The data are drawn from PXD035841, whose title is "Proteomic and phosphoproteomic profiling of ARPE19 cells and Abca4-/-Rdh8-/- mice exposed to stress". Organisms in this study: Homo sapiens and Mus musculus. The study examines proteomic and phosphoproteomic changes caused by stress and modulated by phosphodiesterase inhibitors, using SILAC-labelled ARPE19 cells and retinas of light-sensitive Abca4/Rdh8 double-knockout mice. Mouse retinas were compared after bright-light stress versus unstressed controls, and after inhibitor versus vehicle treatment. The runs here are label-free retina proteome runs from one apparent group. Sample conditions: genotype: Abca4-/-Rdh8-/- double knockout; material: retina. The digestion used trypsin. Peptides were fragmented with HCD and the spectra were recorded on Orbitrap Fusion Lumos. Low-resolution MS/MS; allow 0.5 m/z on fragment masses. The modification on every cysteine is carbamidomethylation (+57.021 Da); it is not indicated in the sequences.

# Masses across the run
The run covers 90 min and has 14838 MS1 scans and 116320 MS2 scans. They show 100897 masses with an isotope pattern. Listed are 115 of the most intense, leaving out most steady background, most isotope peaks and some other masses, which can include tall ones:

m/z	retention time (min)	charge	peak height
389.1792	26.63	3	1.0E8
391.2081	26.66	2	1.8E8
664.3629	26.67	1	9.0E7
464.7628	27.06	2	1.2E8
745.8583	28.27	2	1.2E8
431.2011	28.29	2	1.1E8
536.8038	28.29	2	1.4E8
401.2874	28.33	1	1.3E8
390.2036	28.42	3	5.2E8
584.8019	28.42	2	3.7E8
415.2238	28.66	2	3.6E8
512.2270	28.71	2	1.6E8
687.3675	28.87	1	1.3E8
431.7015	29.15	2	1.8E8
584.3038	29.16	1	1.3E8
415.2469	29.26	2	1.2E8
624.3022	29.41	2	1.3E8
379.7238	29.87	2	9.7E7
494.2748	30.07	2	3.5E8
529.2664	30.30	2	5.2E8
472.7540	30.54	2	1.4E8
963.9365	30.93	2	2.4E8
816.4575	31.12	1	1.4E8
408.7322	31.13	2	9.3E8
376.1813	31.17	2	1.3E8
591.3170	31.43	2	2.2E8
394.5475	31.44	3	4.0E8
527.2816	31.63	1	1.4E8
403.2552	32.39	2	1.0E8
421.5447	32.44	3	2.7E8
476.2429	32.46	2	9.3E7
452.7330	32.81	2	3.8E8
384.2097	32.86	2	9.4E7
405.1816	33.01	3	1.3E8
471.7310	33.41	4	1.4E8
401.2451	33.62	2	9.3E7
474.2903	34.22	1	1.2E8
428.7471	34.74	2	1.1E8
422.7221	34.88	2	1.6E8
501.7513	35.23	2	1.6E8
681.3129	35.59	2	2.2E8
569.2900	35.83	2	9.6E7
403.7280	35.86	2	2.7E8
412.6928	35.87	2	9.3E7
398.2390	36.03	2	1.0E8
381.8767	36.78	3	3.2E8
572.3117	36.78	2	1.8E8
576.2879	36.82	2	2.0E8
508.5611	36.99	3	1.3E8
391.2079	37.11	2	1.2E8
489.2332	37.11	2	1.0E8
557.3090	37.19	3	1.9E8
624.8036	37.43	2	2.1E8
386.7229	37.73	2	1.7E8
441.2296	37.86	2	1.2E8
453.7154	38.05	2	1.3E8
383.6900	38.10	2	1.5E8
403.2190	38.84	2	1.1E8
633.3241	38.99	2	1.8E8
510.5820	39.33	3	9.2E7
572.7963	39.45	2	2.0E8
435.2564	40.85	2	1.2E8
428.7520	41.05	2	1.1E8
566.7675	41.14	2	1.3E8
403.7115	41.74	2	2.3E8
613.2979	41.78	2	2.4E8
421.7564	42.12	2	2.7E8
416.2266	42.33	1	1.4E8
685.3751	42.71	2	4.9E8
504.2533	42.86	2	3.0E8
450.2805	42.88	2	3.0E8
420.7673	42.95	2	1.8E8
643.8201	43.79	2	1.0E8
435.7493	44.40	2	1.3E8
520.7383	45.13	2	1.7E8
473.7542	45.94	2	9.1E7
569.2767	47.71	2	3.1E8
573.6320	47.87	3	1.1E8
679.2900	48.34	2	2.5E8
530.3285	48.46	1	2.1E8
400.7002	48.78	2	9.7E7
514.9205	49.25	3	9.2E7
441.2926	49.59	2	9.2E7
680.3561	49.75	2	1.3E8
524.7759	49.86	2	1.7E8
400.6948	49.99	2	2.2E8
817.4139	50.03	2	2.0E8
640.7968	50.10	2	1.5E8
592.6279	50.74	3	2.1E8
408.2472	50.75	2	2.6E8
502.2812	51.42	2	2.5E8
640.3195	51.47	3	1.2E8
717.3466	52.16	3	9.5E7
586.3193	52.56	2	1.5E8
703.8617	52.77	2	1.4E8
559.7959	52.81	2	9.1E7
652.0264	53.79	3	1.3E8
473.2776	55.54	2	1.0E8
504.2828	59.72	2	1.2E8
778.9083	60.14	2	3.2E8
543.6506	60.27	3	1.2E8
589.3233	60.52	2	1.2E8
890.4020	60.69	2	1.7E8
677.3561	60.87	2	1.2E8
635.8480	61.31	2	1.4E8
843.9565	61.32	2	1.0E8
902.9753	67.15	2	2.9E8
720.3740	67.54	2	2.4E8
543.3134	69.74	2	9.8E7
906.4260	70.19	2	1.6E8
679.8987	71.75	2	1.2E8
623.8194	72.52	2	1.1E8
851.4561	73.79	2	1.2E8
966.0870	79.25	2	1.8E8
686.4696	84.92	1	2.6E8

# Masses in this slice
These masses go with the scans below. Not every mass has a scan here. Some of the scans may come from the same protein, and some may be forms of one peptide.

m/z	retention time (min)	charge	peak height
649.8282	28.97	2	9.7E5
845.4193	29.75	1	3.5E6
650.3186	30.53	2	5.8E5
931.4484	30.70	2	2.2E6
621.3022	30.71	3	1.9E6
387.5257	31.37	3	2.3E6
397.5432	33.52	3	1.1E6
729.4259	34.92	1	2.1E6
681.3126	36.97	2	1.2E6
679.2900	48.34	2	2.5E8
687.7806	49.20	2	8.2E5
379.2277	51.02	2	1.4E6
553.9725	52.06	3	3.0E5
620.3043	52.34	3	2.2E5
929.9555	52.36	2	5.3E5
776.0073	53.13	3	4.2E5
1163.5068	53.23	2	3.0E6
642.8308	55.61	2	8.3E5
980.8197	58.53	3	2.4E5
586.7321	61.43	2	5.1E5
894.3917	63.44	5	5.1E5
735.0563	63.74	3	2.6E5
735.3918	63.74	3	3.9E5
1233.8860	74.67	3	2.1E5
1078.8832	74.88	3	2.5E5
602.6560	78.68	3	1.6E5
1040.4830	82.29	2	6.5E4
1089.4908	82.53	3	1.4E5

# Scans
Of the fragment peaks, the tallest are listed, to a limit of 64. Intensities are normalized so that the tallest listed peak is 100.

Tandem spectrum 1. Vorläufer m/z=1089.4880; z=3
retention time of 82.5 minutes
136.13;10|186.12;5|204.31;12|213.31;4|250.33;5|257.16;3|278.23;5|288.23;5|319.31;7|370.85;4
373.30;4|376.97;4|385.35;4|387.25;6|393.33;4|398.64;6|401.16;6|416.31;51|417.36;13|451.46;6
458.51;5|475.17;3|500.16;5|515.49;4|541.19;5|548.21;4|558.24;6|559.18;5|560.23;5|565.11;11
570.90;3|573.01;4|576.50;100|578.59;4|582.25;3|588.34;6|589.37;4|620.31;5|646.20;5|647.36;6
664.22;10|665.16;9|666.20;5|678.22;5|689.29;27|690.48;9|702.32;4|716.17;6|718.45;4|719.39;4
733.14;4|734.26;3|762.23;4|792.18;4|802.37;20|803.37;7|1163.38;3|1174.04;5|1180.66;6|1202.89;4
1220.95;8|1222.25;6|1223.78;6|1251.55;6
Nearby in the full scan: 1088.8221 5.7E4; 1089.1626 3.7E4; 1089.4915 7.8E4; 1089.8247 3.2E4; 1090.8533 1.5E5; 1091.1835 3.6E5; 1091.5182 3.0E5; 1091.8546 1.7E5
Fragment annotation: 204.31 y2; 319.31 y3; 416.31 y4; 576.50 y5; 278.23 b2; 393.33 b3; 565.11 b5; 664.22 b6; 1180.66 b11; 1251.55 b12; 548.21 b5-NH3; 647.36 b6-NH3; 136.13 Imm-Y; 417.36 y4 iso1
Peptide call: NYDGDVQSDSVAQGYGSLGMM[Oxidation]TSVLVCPDGK (more likely than not); or NYDGDVQSDSVAQGYGSLGM[Oxidation]MTSVLVCPDGK (less likely)
Too few site-determining ions to place the modification firmly.

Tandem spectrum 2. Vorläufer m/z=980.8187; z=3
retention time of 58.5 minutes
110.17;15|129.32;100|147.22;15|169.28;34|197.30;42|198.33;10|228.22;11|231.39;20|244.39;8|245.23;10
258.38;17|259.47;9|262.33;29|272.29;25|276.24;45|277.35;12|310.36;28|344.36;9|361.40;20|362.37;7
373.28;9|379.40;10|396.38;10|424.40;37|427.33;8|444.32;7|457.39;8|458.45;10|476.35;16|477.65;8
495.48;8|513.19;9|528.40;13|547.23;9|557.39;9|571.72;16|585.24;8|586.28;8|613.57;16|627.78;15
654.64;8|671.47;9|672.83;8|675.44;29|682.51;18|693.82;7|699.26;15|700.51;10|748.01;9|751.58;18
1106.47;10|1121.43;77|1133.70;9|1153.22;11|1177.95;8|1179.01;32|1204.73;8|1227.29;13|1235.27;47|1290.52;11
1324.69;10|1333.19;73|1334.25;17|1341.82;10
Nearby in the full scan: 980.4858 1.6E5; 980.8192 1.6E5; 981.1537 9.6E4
Fragment annotation: 147.22 y1; 262.33 y2; 361.40 y3; 476.35 y4; 547.23 y5; 675.44 y6; 424.40 y8++; 1204.73 y11; 1341.82 y12; 671.47 y12++; 751.58 y13++; 1121.43 y20++; 748.01 y20+++; 1179.01 y21++; 1235.27 y22++; 1333.19 y24++; 276.24 b2; 373.28 b3; 700.51 b6; 1133.70 b20++; 129.32 y1-H2O; 245.23 y2-NH3; 344.36 y3-NH3; 682.51 b6-H2O; 444.32 a4; 110.17 Imm-H
Peptide call: KFPVLN[Deamidated]PATEEVICHVEEGDKADVDK (about even); or KFPVLNPATEEVICHVEEGDKADVDK at M+1 (less likely)
Either deamidation, or the instrument picked a heavier isotope.

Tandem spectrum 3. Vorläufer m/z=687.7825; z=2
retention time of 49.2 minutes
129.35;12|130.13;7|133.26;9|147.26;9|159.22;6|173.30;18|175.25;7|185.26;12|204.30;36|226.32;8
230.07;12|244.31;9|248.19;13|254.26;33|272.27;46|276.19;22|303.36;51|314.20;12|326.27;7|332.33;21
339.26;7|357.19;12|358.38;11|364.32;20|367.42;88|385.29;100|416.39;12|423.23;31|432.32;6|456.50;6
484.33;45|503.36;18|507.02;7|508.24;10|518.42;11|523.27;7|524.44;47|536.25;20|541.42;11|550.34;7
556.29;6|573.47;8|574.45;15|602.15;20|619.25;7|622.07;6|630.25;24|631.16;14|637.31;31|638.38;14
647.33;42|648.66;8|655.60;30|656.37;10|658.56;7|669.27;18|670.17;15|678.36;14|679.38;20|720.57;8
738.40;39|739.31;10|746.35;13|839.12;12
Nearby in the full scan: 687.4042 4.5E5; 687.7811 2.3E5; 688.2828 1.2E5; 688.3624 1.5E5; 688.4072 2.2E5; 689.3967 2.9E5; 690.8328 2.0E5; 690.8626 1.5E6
Fragment annotation: 147.26 y1; 204.30 y2; 364.32 y3; 524.44 y4; 738.40 y6; 550.34 y9++; 276.19 b2; 423.23 b3; 536.25 b4; 619.25 b5-H2O; 248.19 a2; 508.24 a4; 637.31 y5 or b5; 739.31 y6 iso1
Peptide call: N[Deamidated]CM[Oxidation]LTTLCCGK (more likely than not); or N[Deamidated]CM[Oxidation]LTTICCGK (less likely)
These differ only by I and L, which have the same mass.

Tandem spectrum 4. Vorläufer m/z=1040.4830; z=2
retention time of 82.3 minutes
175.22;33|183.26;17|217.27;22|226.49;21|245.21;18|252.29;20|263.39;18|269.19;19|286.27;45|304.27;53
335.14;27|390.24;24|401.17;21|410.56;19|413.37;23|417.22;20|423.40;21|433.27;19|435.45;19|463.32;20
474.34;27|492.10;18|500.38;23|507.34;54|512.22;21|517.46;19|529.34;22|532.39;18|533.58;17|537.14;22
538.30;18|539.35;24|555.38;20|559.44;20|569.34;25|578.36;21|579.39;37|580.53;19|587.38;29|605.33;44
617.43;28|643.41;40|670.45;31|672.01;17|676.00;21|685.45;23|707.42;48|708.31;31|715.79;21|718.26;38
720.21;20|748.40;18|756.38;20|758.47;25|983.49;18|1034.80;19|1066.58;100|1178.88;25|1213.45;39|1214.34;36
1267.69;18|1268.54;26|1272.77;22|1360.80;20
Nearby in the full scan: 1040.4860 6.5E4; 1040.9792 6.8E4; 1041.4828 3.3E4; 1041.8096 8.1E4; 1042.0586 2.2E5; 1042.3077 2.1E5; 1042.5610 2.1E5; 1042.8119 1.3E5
Fragment annotation: 175.22 y1; 335.14 y2; 507.34 y4; 707.42 y6; 1066.58 y9; 1360.80 y11; 304.27 b3; 492.10 b5; 605.33 b6; 720.21 b7; 417.22 b4-H2O; 587.38 b6-H2O
Peptide call: SSEMGLDFFPVYSITACR (almost certain)

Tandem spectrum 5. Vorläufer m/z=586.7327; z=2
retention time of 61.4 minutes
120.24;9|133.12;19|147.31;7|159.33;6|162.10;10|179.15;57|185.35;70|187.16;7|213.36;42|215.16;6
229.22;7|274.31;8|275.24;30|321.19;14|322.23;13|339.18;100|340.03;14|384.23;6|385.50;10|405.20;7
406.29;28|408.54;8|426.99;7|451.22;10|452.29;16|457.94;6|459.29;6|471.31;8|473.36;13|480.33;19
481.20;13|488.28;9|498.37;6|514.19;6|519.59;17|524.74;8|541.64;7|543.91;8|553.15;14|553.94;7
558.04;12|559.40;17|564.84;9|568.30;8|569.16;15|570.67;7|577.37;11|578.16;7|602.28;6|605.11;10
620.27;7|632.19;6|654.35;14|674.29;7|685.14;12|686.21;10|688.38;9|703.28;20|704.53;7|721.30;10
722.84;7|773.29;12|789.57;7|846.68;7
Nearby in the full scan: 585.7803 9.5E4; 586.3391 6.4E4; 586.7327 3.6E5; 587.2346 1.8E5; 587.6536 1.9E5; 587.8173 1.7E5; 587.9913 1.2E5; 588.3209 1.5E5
Fragment annotation: 179.15 y1; 339.18 y2; 452.29 y3; 654.35 y5; 275.24 b2; 406.29 b3; 620.27 b5; 721.30 b6; 321.19 y2-H2O; 602.28 b5-H2O
Peptide call: NCMLTTLCC (more likely than not); or NCMLTTICC (less likely)
These differ only by I and L, which have the same mass.

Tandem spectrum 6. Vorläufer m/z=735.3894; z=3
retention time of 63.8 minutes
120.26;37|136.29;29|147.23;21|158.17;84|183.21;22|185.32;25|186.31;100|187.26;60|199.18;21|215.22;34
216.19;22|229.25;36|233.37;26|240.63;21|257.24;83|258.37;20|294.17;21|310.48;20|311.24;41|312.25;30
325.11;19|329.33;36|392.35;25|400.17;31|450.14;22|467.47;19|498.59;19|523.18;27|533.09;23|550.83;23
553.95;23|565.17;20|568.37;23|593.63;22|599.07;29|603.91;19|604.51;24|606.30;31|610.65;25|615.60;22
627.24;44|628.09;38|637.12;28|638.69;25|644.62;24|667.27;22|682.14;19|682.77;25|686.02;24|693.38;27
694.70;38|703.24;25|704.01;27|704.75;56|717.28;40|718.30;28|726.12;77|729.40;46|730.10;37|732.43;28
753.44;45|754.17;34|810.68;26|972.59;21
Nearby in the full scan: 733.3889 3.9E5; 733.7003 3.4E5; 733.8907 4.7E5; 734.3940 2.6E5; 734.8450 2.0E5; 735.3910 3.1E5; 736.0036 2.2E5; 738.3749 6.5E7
Fragment annotation: 147.23 y1; 294.17 y2; 693.38 y6; 603.91 y10++; 704.01 y12++; 753.44 y13++; 257.24 b3; 158.17 a2; 229.25 a3; 729.40 precursor-H2O+++; 120.26 Imm-F; 136.29 Imm-Y
Peptide call: NAALNTIVTVYNVHGDQVFK at M+1 (highly likely)

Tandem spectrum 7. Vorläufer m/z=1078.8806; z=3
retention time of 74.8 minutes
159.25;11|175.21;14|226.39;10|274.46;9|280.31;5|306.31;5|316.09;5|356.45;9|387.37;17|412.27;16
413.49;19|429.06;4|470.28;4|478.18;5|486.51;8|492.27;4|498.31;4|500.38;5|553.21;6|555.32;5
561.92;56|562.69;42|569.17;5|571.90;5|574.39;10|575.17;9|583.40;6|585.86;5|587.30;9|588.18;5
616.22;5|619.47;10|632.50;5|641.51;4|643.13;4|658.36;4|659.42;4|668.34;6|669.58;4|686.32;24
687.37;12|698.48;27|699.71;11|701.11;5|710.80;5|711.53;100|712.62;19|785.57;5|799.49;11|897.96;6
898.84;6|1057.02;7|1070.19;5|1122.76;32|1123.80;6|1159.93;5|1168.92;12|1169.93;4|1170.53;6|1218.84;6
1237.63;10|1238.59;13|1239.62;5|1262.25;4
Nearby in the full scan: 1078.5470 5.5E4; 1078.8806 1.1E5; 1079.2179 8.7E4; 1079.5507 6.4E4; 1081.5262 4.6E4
Fragment annotation: 175.21 y1; 274.46 y2; 387.37 y3; 486.51 y4; 711.53 y6; 356.45 y6++; 1122.76 y10; 561.92 y10++; 1237.63 y11; 619.47 y11++; 1168.92 y22++; 587.30 b5; 686.32 b6; 799.49 b7; 1262.25 b24++; 498.31 b4-H2O; 668.34 b6-H2O; 159.25 Imm-W; 687.37 b6 iso1; 712.62 y6 iso1; 1123.80 y10 iso1
Peptide call: KEEEAVLVGGEWSPSLDGLDPQADPQVLVR at M+1 (more likely than not)

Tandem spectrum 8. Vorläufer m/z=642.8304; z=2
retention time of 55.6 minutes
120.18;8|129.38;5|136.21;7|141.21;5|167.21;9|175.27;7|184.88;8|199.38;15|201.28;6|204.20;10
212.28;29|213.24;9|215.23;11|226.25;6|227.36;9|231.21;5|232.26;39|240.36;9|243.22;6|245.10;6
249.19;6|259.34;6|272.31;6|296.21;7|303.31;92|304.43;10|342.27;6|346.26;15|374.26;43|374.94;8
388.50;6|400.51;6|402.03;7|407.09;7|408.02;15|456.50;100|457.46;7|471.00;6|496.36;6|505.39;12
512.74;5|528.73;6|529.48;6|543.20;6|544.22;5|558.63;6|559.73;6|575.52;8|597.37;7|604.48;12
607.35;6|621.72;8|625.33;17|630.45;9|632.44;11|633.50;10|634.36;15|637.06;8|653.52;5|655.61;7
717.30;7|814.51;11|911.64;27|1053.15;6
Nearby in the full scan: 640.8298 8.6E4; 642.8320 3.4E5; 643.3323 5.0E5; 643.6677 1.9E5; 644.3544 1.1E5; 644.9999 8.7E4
Fragment annotation: 175.27 y1; 505.39 y4; 604.48 y5; 814.51 y7; 408.02 y7++; 911.64 y8; 456.50 y8++; 232.26 b2; 303.31 b3; 374.26 b4; 204.20 a2; 346.26 a4; 653.52 a7
Peptide call: ACAAPPLVGWSR (almost certain)

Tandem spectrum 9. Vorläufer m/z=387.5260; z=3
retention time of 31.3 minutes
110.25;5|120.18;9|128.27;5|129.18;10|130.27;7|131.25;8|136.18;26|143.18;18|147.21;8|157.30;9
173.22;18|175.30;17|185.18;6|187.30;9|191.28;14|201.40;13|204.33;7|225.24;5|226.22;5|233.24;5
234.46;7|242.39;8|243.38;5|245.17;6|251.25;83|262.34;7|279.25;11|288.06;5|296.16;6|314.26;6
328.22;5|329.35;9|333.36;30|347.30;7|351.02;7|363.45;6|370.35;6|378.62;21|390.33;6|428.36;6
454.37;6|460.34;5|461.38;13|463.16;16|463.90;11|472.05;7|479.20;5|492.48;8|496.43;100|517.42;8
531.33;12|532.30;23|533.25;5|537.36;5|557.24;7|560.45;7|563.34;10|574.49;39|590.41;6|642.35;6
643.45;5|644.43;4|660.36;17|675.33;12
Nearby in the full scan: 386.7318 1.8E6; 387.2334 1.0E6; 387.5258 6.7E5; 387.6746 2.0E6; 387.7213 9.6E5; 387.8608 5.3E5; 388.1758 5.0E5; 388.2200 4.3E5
Fragment annotation: 175.30 y1; 187.30 y3++; 517.42 y5; 531.33 y11++; 557.24 b6; 279.25 b6++; 129.18 a2
Peptide call: VGTSDPSGSTPR (more likely than not)

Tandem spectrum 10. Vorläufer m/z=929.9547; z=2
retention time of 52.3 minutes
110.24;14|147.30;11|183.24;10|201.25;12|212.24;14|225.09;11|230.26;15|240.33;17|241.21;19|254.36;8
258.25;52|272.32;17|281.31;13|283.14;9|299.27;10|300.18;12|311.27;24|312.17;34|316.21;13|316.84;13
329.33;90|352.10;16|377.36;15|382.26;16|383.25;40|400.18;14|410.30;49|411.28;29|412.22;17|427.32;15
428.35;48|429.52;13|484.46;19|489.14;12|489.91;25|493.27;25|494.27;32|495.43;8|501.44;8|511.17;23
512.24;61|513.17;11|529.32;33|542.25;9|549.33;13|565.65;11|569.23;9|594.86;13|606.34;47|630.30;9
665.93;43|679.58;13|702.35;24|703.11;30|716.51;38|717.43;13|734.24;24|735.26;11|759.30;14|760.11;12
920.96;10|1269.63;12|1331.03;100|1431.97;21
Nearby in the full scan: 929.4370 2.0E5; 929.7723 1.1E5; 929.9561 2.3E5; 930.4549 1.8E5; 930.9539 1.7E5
Fragment annotation: 147.30 y1; 377.36 y3; 549.33 y5; 606.34 y6; 734.24 y7; 1331.03 y13; 665.93 y13++; 1431.97 y14; 716.51 y14++; 258.25 b2; 329.33 b3; 428.35 b4; 529.32 b5; 240.33 b2-H2O; 241.21 b2-NH3; 311.27 b3-H2O; 312.17 b3-NH3; 410.30 b4-H2O; 511.17 b5-H2O; 512.24 b5-NH3; 230.26 a2; 501.44 a5 or y10-H2O++; 920.96 precursor-H2O++; 429.52 b4 iso1; 513.17 b5-NH3 iso1; 735.26 y7 iso1
Peptide call: QEAVTPTLGDIQGGDTEK (almost certain)

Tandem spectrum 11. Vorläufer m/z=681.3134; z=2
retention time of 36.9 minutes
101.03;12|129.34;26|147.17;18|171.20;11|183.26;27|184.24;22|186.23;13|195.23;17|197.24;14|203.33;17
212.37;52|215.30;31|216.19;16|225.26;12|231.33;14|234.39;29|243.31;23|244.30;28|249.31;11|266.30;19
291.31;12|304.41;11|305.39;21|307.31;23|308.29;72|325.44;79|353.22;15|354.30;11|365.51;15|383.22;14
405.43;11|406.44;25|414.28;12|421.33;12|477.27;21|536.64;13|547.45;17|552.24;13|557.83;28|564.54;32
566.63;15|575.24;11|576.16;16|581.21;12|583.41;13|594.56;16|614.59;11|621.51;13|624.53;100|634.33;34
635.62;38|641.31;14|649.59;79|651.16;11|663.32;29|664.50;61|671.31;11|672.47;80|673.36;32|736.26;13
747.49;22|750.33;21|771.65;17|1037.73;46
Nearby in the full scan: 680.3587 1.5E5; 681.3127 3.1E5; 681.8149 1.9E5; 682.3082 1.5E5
Fragment annotation: 234.39 y2; 305.39 y3; 406.44 y4; 564.54 y6; 635.62 y7; 1037.73 y11; 576.16 y12++; 624.53 y13++; 212.37 b2; 325.44 b3; 129.34 y1-H2O; 547.45 y6-NH3; 195.23 b2-NH3; 307.31 b3-H2O; 308.29 b3-NH3; 594.56 b6-H2O; 672.47 precursor-H2O++
Peptide call: NPLGDDDASATASK (almost certain)

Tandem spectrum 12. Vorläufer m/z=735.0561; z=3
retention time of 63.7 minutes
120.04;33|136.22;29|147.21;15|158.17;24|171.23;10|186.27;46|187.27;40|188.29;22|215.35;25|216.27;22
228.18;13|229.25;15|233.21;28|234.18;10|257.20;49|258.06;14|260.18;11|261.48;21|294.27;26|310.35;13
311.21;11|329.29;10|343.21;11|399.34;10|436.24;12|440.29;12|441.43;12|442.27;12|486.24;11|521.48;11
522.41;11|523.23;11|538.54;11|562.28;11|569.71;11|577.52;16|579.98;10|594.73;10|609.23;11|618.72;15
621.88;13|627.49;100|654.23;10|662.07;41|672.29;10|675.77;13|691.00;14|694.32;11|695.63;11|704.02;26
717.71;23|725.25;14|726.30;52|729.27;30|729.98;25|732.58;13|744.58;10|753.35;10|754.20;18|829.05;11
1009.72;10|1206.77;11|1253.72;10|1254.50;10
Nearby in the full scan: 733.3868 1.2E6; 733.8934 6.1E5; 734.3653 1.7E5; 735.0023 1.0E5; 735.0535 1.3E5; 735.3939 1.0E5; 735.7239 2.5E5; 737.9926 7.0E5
Fragment annotation: 147.21 y1; 294.27 y2; 521.48 y4; 261.48 y4++; 1206.77 y10; 436.24 y11+++; 704.02 y12++; 753.35 y13++; 1009.72 y18++; 186.27 b2; 257.20 b3; 158.17 a2; 229.25 a3; 729.27 precursor-H2O+++; 120.04 Imm-F; 136.22 Imm-Y
Peptide call: NAALNTIVTVYNVHGDQVFK (highly likely)

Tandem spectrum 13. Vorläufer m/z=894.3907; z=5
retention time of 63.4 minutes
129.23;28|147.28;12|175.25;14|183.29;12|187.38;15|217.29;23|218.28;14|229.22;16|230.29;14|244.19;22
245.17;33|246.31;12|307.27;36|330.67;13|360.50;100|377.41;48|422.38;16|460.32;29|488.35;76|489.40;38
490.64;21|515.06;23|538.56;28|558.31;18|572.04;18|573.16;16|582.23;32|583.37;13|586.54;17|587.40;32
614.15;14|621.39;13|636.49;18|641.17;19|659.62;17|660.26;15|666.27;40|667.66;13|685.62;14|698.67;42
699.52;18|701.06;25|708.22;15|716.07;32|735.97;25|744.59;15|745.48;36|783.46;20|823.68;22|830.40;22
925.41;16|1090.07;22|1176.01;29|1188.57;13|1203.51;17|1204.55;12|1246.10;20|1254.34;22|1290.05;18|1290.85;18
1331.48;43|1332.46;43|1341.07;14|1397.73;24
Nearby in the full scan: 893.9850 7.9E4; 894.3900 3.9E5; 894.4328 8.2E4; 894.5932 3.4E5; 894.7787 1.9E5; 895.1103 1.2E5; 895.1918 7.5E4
Fragment annotation: 147.28 y1; 307.27 y2; 422.38 y3; 582.23 y4; 745.48 y5; 488.35 y7++; 1188.57 y9; 244.19 b3; 558.31 b6; 572.04 b10++; 636.49 b11++; 701.06 b12++; 744.59 b13++; 1331.48 b24-H2O++; 129.23 a2 or y1-H2O; 1203.51 b21++ or b32+++; 1254.34 y21++ or b22++; 583.37 y4 iso1
Peptide call: GVSLSNHHFYEESKPFTCLDGTATIPFDQVNDDYCDCK at M+1 (about even); or GVSLSN[Deamidated]HHFYEESKPFTCLDGTATIPFDQVNDDYCDCK (less likely); or GVSLSNHHFYEESKPFTCLDGTATIPFDQVN[Deamidated]DDYCDCK (less likely)

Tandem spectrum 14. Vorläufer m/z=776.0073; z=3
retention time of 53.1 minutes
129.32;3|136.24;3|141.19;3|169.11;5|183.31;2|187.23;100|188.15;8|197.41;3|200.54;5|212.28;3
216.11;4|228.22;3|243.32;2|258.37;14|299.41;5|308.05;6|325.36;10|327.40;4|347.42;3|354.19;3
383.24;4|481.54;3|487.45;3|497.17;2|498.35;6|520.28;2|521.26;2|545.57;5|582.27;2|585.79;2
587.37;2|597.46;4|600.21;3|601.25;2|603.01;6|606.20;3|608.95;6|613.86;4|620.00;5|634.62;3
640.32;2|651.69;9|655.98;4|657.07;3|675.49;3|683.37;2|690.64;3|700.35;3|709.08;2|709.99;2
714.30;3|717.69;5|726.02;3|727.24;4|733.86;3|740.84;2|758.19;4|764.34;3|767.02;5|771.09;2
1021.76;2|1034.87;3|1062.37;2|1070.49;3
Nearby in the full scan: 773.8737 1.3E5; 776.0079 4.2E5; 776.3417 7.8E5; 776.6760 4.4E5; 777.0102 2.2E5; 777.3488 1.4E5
Fragment annotation: 187.23 y2; 258.37 y3; 212.28 b2; 325.36 b3; 1021.76 b21-H3PO4++
Peptide call: NPLGDDDAS[Phospho]ATASKTETSQVAPA (less likely); or NPLGDDDASATASKTETS[Phospho]QVAPA (less likely); or NPLGDDDASATAS[Phospho]KTETSQVAPA (less likely); or NPLGDDDASAT[Phospho]ASKTETSQVAPA (less likely)
Too few site-determining ions to place the modification firmly.

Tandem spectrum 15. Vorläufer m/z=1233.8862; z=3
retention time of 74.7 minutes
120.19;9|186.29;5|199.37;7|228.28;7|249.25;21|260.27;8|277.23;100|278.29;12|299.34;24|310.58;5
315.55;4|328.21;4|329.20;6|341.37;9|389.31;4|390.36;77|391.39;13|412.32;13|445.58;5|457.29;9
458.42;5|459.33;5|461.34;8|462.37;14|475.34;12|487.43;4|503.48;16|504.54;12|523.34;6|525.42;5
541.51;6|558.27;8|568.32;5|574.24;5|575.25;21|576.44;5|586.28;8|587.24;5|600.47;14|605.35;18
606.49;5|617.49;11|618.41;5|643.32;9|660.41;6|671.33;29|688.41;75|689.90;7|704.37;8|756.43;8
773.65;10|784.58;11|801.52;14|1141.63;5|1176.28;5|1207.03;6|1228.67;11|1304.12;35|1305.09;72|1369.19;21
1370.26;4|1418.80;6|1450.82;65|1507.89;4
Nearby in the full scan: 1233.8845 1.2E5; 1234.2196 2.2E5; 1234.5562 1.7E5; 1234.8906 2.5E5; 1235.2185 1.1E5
Fragment annotation: 260.27 y2; 389.31 y3; 605.35 y5; 704.37 y6; 1418.80 y12; 1304.12 y21++; 277.23 b2; 390.36 b3; 503.48 b4; 617.49 b5; 688.41 b6; 801.52 b7; 1141.63 b18++; 600.47 b5-NH3; 671.33 b6-NH3; 784.58 b7-NH3; 249.25 a2; 773.65 a7; 120.19 Imm-F; 391.39 b3 iso1; 606.49 y5 iso1; 618.41 b5 iso1
Peptide call: FEIINAIYEPTEEECEWKPDEEDEVSEELK (highly likely)

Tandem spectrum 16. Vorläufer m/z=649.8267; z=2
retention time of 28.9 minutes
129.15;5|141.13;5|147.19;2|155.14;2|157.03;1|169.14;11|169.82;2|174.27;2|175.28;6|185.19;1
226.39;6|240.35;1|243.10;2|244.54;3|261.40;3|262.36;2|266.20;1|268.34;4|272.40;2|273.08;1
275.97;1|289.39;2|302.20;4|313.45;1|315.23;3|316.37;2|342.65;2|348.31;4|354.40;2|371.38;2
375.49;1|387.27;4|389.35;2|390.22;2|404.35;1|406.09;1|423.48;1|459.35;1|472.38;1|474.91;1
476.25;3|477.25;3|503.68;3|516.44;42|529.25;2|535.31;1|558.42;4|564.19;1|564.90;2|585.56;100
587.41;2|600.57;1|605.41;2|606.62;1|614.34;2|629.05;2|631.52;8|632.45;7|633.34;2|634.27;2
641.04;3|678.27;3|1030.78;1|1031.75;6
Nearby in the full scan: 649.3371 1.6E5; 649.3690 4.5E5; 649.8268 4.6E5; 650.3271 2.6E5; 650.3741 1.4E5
Fragment annotation: 175.28 y1; 390.22 y3; 477.25 y4; 678.27 y6; 516.44 y10++; 169.14 b2; 268.34 b3; 141.13 a2; 641.04 precursor-H2O++
Peptide call: APVPGAQNSSQSR (almost certain)

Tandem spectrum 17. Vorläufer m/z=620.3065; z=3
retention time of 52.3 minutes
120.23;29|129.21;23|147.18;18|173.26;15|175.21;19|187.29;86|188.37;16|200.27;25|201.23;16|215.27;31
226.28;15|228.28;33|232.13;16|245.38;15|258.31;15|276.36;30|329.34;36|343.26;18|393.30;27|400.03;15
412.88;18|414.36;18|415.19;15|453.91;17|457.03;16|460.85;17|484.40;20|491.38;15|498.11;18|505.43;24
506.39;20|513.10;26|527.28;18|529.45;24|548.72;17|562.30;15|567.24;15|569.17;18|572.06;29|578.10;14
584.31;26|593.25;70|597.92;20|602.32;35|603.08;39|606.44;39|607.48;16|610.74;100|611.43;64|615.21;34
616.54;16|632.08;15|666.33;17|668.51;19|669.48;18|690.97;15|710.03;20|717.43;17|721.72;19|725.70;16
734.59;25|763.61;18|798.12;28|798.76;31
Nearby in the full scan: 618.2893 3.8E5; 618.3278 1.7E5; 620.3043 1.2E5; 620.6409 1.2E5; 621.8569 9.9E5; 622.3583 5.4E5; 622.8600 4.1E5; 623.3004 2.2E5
Same neutral mass as scan 10, at another charge and at about the same time. Recurring here: scan 10's b2, b3, b5, y1, y6 and y7.
Fragment annotation: 147.18 y1; 276.36 y2; 606.44 y6; 734.59 y7; 567.24 y11++; 258.31 b2; 329.34 b3; 529.45 b5; 717.43 y7-NH3; 607.48 y6 iso1
Peptide call: QEAVTPTLGDIQGGDTEK (highly likely)

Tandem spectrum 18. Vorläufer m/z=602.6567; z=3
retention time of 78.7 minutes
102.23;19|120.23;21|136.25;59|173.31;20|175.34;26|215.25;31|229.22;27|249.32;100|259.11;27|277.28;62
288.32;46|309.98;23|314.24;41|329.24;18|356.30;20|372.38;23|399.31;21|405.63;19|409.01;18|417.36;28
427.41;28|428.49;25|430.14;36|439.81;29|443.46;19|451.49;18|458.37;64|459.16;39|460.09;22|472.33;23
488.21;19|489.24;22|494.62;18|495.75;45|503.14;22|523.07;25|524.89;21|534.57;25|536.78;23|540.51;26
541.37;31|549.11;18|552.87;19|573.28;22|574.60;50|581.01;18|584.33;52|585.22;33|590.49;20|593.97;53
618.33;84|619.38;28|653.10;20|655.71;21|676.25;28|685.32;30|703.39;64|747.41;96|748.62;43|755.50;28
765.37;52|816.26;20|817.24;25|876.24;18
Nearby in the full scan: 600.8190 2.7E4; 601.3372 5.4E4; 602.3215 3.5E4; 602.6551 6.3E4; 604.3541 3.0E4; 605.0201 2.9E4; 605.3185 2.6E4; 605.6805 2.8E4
Fragment annotation: 288.32 y2; 458.37 y4; 618.33 y5; 747.41 y6; 495.75 y8++; 765.37 y13++; 277.28 b2; 489.24 b4; 703.39 b6; 409.01 b7++; 816.26 b14++; 249.32 a2; 136.25 Imm-Y; 619.38 y5 iso1
Peptide call: YLPDTLLLEECGLLR at M+1 (highly likely)

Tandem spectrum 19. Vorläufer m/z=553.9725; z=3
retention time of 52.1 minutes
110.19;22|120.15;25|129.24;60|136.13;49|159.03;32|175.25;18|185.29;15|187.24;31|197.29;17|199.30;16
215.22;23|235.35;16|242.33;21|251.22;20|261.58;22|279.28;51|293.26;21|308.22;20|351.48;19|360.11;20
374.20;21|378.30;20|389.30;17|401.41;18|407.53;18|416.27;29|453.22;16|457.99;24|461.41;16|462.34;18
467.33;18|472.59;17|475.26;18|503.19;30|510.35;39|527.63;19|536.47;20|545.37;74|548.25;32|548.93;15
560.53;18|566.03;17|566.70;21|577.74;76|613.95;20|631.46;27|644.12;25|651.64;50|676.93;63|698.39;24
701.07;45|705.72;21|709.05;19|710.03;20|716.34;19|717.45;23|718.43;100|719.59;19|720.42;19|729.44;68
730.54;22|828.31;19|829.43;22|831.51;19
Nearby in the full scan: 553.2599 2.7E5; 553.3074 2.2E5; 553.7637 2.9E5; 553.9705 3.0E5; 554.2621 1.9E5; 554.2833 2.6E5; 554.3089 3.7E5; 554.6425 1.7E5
Fragment annotation: 175.25 y1; 187.24 y3++; 717.45 y6; 831.51 y7; 416.27 y7++; 710.03 y11++; 242.33 b2; 389.30 b3; 545.37 b4; 716.34 b5; 829.43 b6; 698.39 b5-H2O; 472.59 b7++ or y8++; 548.25 precursor-H2O+++; 120.15 Imm-F
Peptide call: QLFRK[Carbamyl]LNEQSPTR (more likely than not)

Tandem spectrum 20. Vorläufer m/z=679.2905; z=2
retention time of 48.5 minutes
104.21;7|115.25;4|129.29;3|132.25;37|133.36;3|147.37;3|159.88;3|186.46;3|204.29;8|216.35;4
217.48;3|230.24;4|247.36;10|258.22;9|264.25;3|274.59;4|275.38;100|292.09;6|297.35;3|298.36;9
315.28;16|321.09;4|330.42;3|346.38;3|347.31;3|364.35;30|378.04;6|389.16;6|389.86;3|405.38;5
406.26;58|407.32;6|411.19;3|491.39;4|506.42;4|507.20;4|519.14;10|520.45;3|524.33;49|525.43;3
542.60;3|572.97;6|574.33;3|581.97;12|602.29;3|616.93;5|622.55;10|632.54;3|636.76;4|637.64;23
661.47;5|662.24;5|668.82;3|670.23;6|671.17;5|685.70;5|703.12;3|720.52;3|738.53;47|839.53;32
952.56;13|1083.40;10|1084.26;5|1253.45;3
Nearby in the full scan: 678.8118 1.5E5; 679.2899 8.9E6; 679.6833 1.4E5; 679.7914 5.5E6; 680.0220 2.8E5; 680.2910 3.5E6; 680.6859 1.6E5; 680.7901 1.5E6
Fragment annotation: 147.37 y1; 204.29 y2; 364.35 y3; 524.33 y4; 738.53 y6; 839.53 y7; 952.56 y8; 622.55 y10++; 275.38 b2; 406.26 b3; 129.29 y1-H2O; 346.38 y3-H2O; 347.31 y3-NH3; 506.42 y4-H2O; 720.52 y6-H2O; 258.22 b2-NH3; 389.16 b3-NH3; 602.29 b5-H2O; 247.36 a2; 491.39 a4; 104.21 Imm-M; 407.32 b3 iso1; 525.43 y4 iso1
Peptide call: NCMLTTLCCGK (more likely than not); or NCMLTTICCGK (less likely)
These differ only by I and L, which have the same mass.

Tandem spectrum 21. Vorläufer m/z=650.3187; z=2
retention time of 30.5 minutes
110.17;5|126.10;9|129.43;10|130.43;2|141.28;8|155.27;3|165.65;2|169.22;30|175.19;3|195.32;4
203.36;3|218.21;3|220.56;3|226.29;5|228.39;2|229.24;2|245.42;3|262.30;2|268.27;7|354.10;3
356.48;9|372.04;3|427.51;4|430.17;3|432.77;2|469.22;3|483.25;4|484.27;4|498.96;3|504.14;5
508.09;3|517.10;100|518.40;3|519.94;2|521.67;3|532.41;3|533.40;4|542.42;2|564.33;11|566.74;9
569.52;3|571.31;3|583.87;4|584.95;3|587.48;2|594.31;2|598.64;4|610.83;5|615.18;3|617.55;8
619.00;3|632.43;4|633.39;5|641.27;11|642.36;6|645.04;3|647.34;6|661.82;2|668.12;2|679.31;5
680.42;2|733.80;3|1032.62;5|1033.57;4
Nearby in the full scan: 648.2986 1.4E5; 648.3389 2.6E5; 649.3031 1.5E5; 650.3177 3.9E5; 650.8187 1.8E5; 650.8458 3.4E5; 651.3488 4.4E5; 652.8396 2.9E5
Against scan 16, the neutral mass is about 0.98 Da heavier. Recurring here: that scan's b2, b3 and y1.
Fragment annotation: 175.19 y1; 262.30 y2; 564.33 y5; 679.31 y6; 1032.62 y10; 517.10 y10++; 566.74 y11++; 169.22 b2; 268.27 b3; 141.28 a2; 641.27 precursor-H2O++; 680.42 y6 iso1; 1033.57 y10 iso1
Peptide call: APVPGAQN[Deamidated]SSQSR (highly likely)

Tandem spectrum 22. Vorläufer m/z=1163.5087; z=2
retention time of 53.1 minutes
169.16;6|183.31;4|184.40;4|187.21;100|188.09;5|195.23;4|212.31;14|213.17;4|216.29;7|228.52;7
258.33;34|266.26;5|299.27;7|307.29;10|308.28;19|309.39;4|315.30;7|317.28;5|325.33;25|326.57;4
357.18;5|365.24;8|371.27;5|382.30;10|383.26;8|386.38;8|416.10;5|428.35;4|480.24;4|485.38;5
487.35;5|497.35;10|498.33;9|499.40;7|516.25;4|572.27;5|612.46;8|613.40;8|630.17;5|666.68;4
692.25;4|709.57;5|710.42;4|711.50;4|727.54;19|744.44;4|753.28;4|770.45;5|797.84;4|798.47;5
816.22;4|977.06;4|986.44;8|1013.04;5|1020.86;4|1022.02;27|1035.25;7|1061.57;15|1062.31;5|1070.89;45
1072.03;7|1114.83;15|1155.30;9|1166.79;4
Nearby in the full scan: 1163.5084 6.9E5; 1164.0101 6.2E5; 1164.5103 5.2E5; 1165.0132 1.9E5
Fragment annotation: 187.21 y2; 258.33 y3; 485.38 y5; 212.31 b2; 325.33 b3; 382.30 b4; 497.35 b5; 612.46 b6; 727.54 b7; 798.47 b8; 1070.89 b21++; 169.16 y2-H2O; 195.23 b2-NH3; 307.29 b3-H2O; 308.28 b3-NH3; 365.24 b4-NH3; 709.57 b7-H2O; 986.44 b20-H3PO4++; 1061.57 b21-H2O++; 184.40 a2; 770.45 a8; 1114.83 precursor-H3PO4++
Peptide call: NPLGDDDASATAS[Phospho]KTETSQVAPA (less likely); or NPLGDDDASATASKTET[Phospho]SQVAPA (less likely); or NPLGDDDASATASKTETS[Phospho]QVAPA (less likely); or NPLGDDDAS[Phospho]ATASKTETSQVAPA (less likely)
Too few site-determining ions to place the modification firmly.

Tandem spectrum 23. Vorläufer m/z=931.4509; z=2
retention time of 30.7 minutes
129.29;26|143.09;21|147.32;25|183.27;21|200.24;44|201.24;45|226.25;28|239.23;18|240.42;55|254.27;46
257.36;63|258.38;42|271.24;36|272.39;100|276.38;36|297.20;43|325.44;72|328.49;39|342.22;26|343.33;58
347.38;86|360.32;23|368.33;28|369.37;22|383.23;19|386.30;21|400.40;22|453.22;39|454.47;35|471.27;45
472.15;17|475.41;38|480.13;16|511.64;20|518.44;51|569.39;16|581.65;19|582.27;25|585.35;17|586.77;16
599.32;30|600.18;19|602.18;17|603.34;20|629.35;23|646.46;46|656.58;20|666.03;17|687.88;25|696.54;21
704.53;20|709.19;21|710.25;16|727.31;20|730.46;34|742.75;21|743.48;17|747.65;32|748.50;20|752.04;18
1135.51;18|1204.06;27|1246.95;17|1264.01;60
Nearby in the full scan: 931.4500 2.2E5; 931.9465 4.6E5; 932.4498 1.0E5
Fragment annotation: 147.32 y1; 276.38 y2; 347.38 y3; 518.44 y4; 646.46 y5; 747.65 y6; 1135.51 y10; 1264.01 y11; 696.54 y12++; 201.24 b2; 272.39 b3; 343.33 b4; 471.27 b5; 599.32 b6; 727.31 b7; 129.29 y1-H2O; 183.27 b2-H2O; 254.27 b3-H2O; 325.44 b4-H2O; 453.22 b5-H2O; 582.27 b6-NH3; 472.15 b5 iso1; 748.50 y6 iso1
Peptide call: EAAAQQQESATTQK[Carbamyl]AEK (highly likely)

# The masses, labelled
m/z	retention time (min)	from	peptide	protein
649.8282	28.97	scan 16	APVPGAQNSSQSR	Stoml2
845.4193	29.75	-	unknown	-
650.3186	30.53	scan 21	APVPGAQN[Deamidated]SSQSR	Stoml2
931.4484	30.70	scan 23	EAAAQQQESATTQK[Carbamyl]AEK	Rho
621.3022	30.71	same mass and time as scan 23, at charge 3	EAAAQQQESATTQK[Carbamyl]AEK	Rho
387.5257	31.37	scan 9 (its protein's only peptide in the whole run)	VGTSDPSGSTPR (uncertain)	Psmd7, if the peptide is right (rests on one peptide)
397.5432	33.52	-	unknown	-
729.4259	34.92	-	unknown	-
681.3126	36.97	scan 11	NPLGDDDASATASK	Rho
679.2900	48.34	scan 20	NCMLTTLCCGK (I or L uncertain)	Rho
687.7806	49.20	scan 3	N[Deamidated]CM[Oxidation]LTTLCCGK (I or L uncertain)	Rho
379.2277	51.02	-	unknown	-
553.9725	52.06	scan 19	QLFRK[Carbamyl]LNEQSPTR (uncertain)	Sec22b, if the peptide is right
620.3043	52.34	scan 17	QEAVTPTLGDIQGGDTEK	Slc17a7
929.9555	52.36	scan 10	QEAVTPTLGDIQGGDTEK	Slc17a7
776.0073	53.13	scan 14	NPLGDDDAS[Phospho]ATASKTETSQVAPA (only a guess)	Rho, if the peptide is right
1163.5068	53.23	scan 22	NPLGDDDASATAS[Phospho]KTETSQVAPA (only a guess)	Rho, if the peptide is right
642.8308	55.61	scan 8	ACAAPPLVGWSR	Rho
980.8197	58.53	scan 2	KFPVLN[Deamidated]PATEEVICHVEEGDKADVDK (only a guess)	Aldh1a1 (or a close relative), if the peptide is right
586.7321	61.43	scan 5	NCMLTTLCC (I or L uncertain)	Rho
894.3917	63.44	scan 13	GVSLSNHHFYEESKPFTCLDGTATIPFDQVNDDYCDCK at M+1 (uncertain)	Prkcsh, if the peptide is right
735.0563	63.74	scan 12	NAALNTIVTVYNVHGDQVFK	Ckap5
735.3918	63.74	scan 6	NAALNTIVTVYNVHGDQVFK at M+1	Ckap5
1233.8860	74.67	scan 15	FEIINAIYEPTEEECEWKPDEEDEVSEELK	Nap1l1
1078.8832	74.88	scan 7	KEEEAVLVGGEWSPSLDGLDPQADPQVLVR at M+1 (uncertain)	Ccar2, if the peptide is right
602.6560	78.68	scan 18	YLPDTLLLEECGLLR at M+1	Comt
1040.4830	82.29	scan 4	SSEMGLDFFPVYSITACR	Asic2
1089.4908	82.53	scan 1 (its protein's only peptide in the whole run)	NYDGDVQSDSVAQGYGSLGMM[Oxidation]TSVLVCPDGK (site uncertain)	IDH1 (rests on one peptide)

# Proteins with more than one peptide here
- Scans 3, 5, 8, 11, 20 and 23: 5 peptides of Rhodopsin (Rho, P15409). These scans cover residues 166-177, 232-248 and 315-339 of its 348 residues. Scans 14 and 22 may belong here too.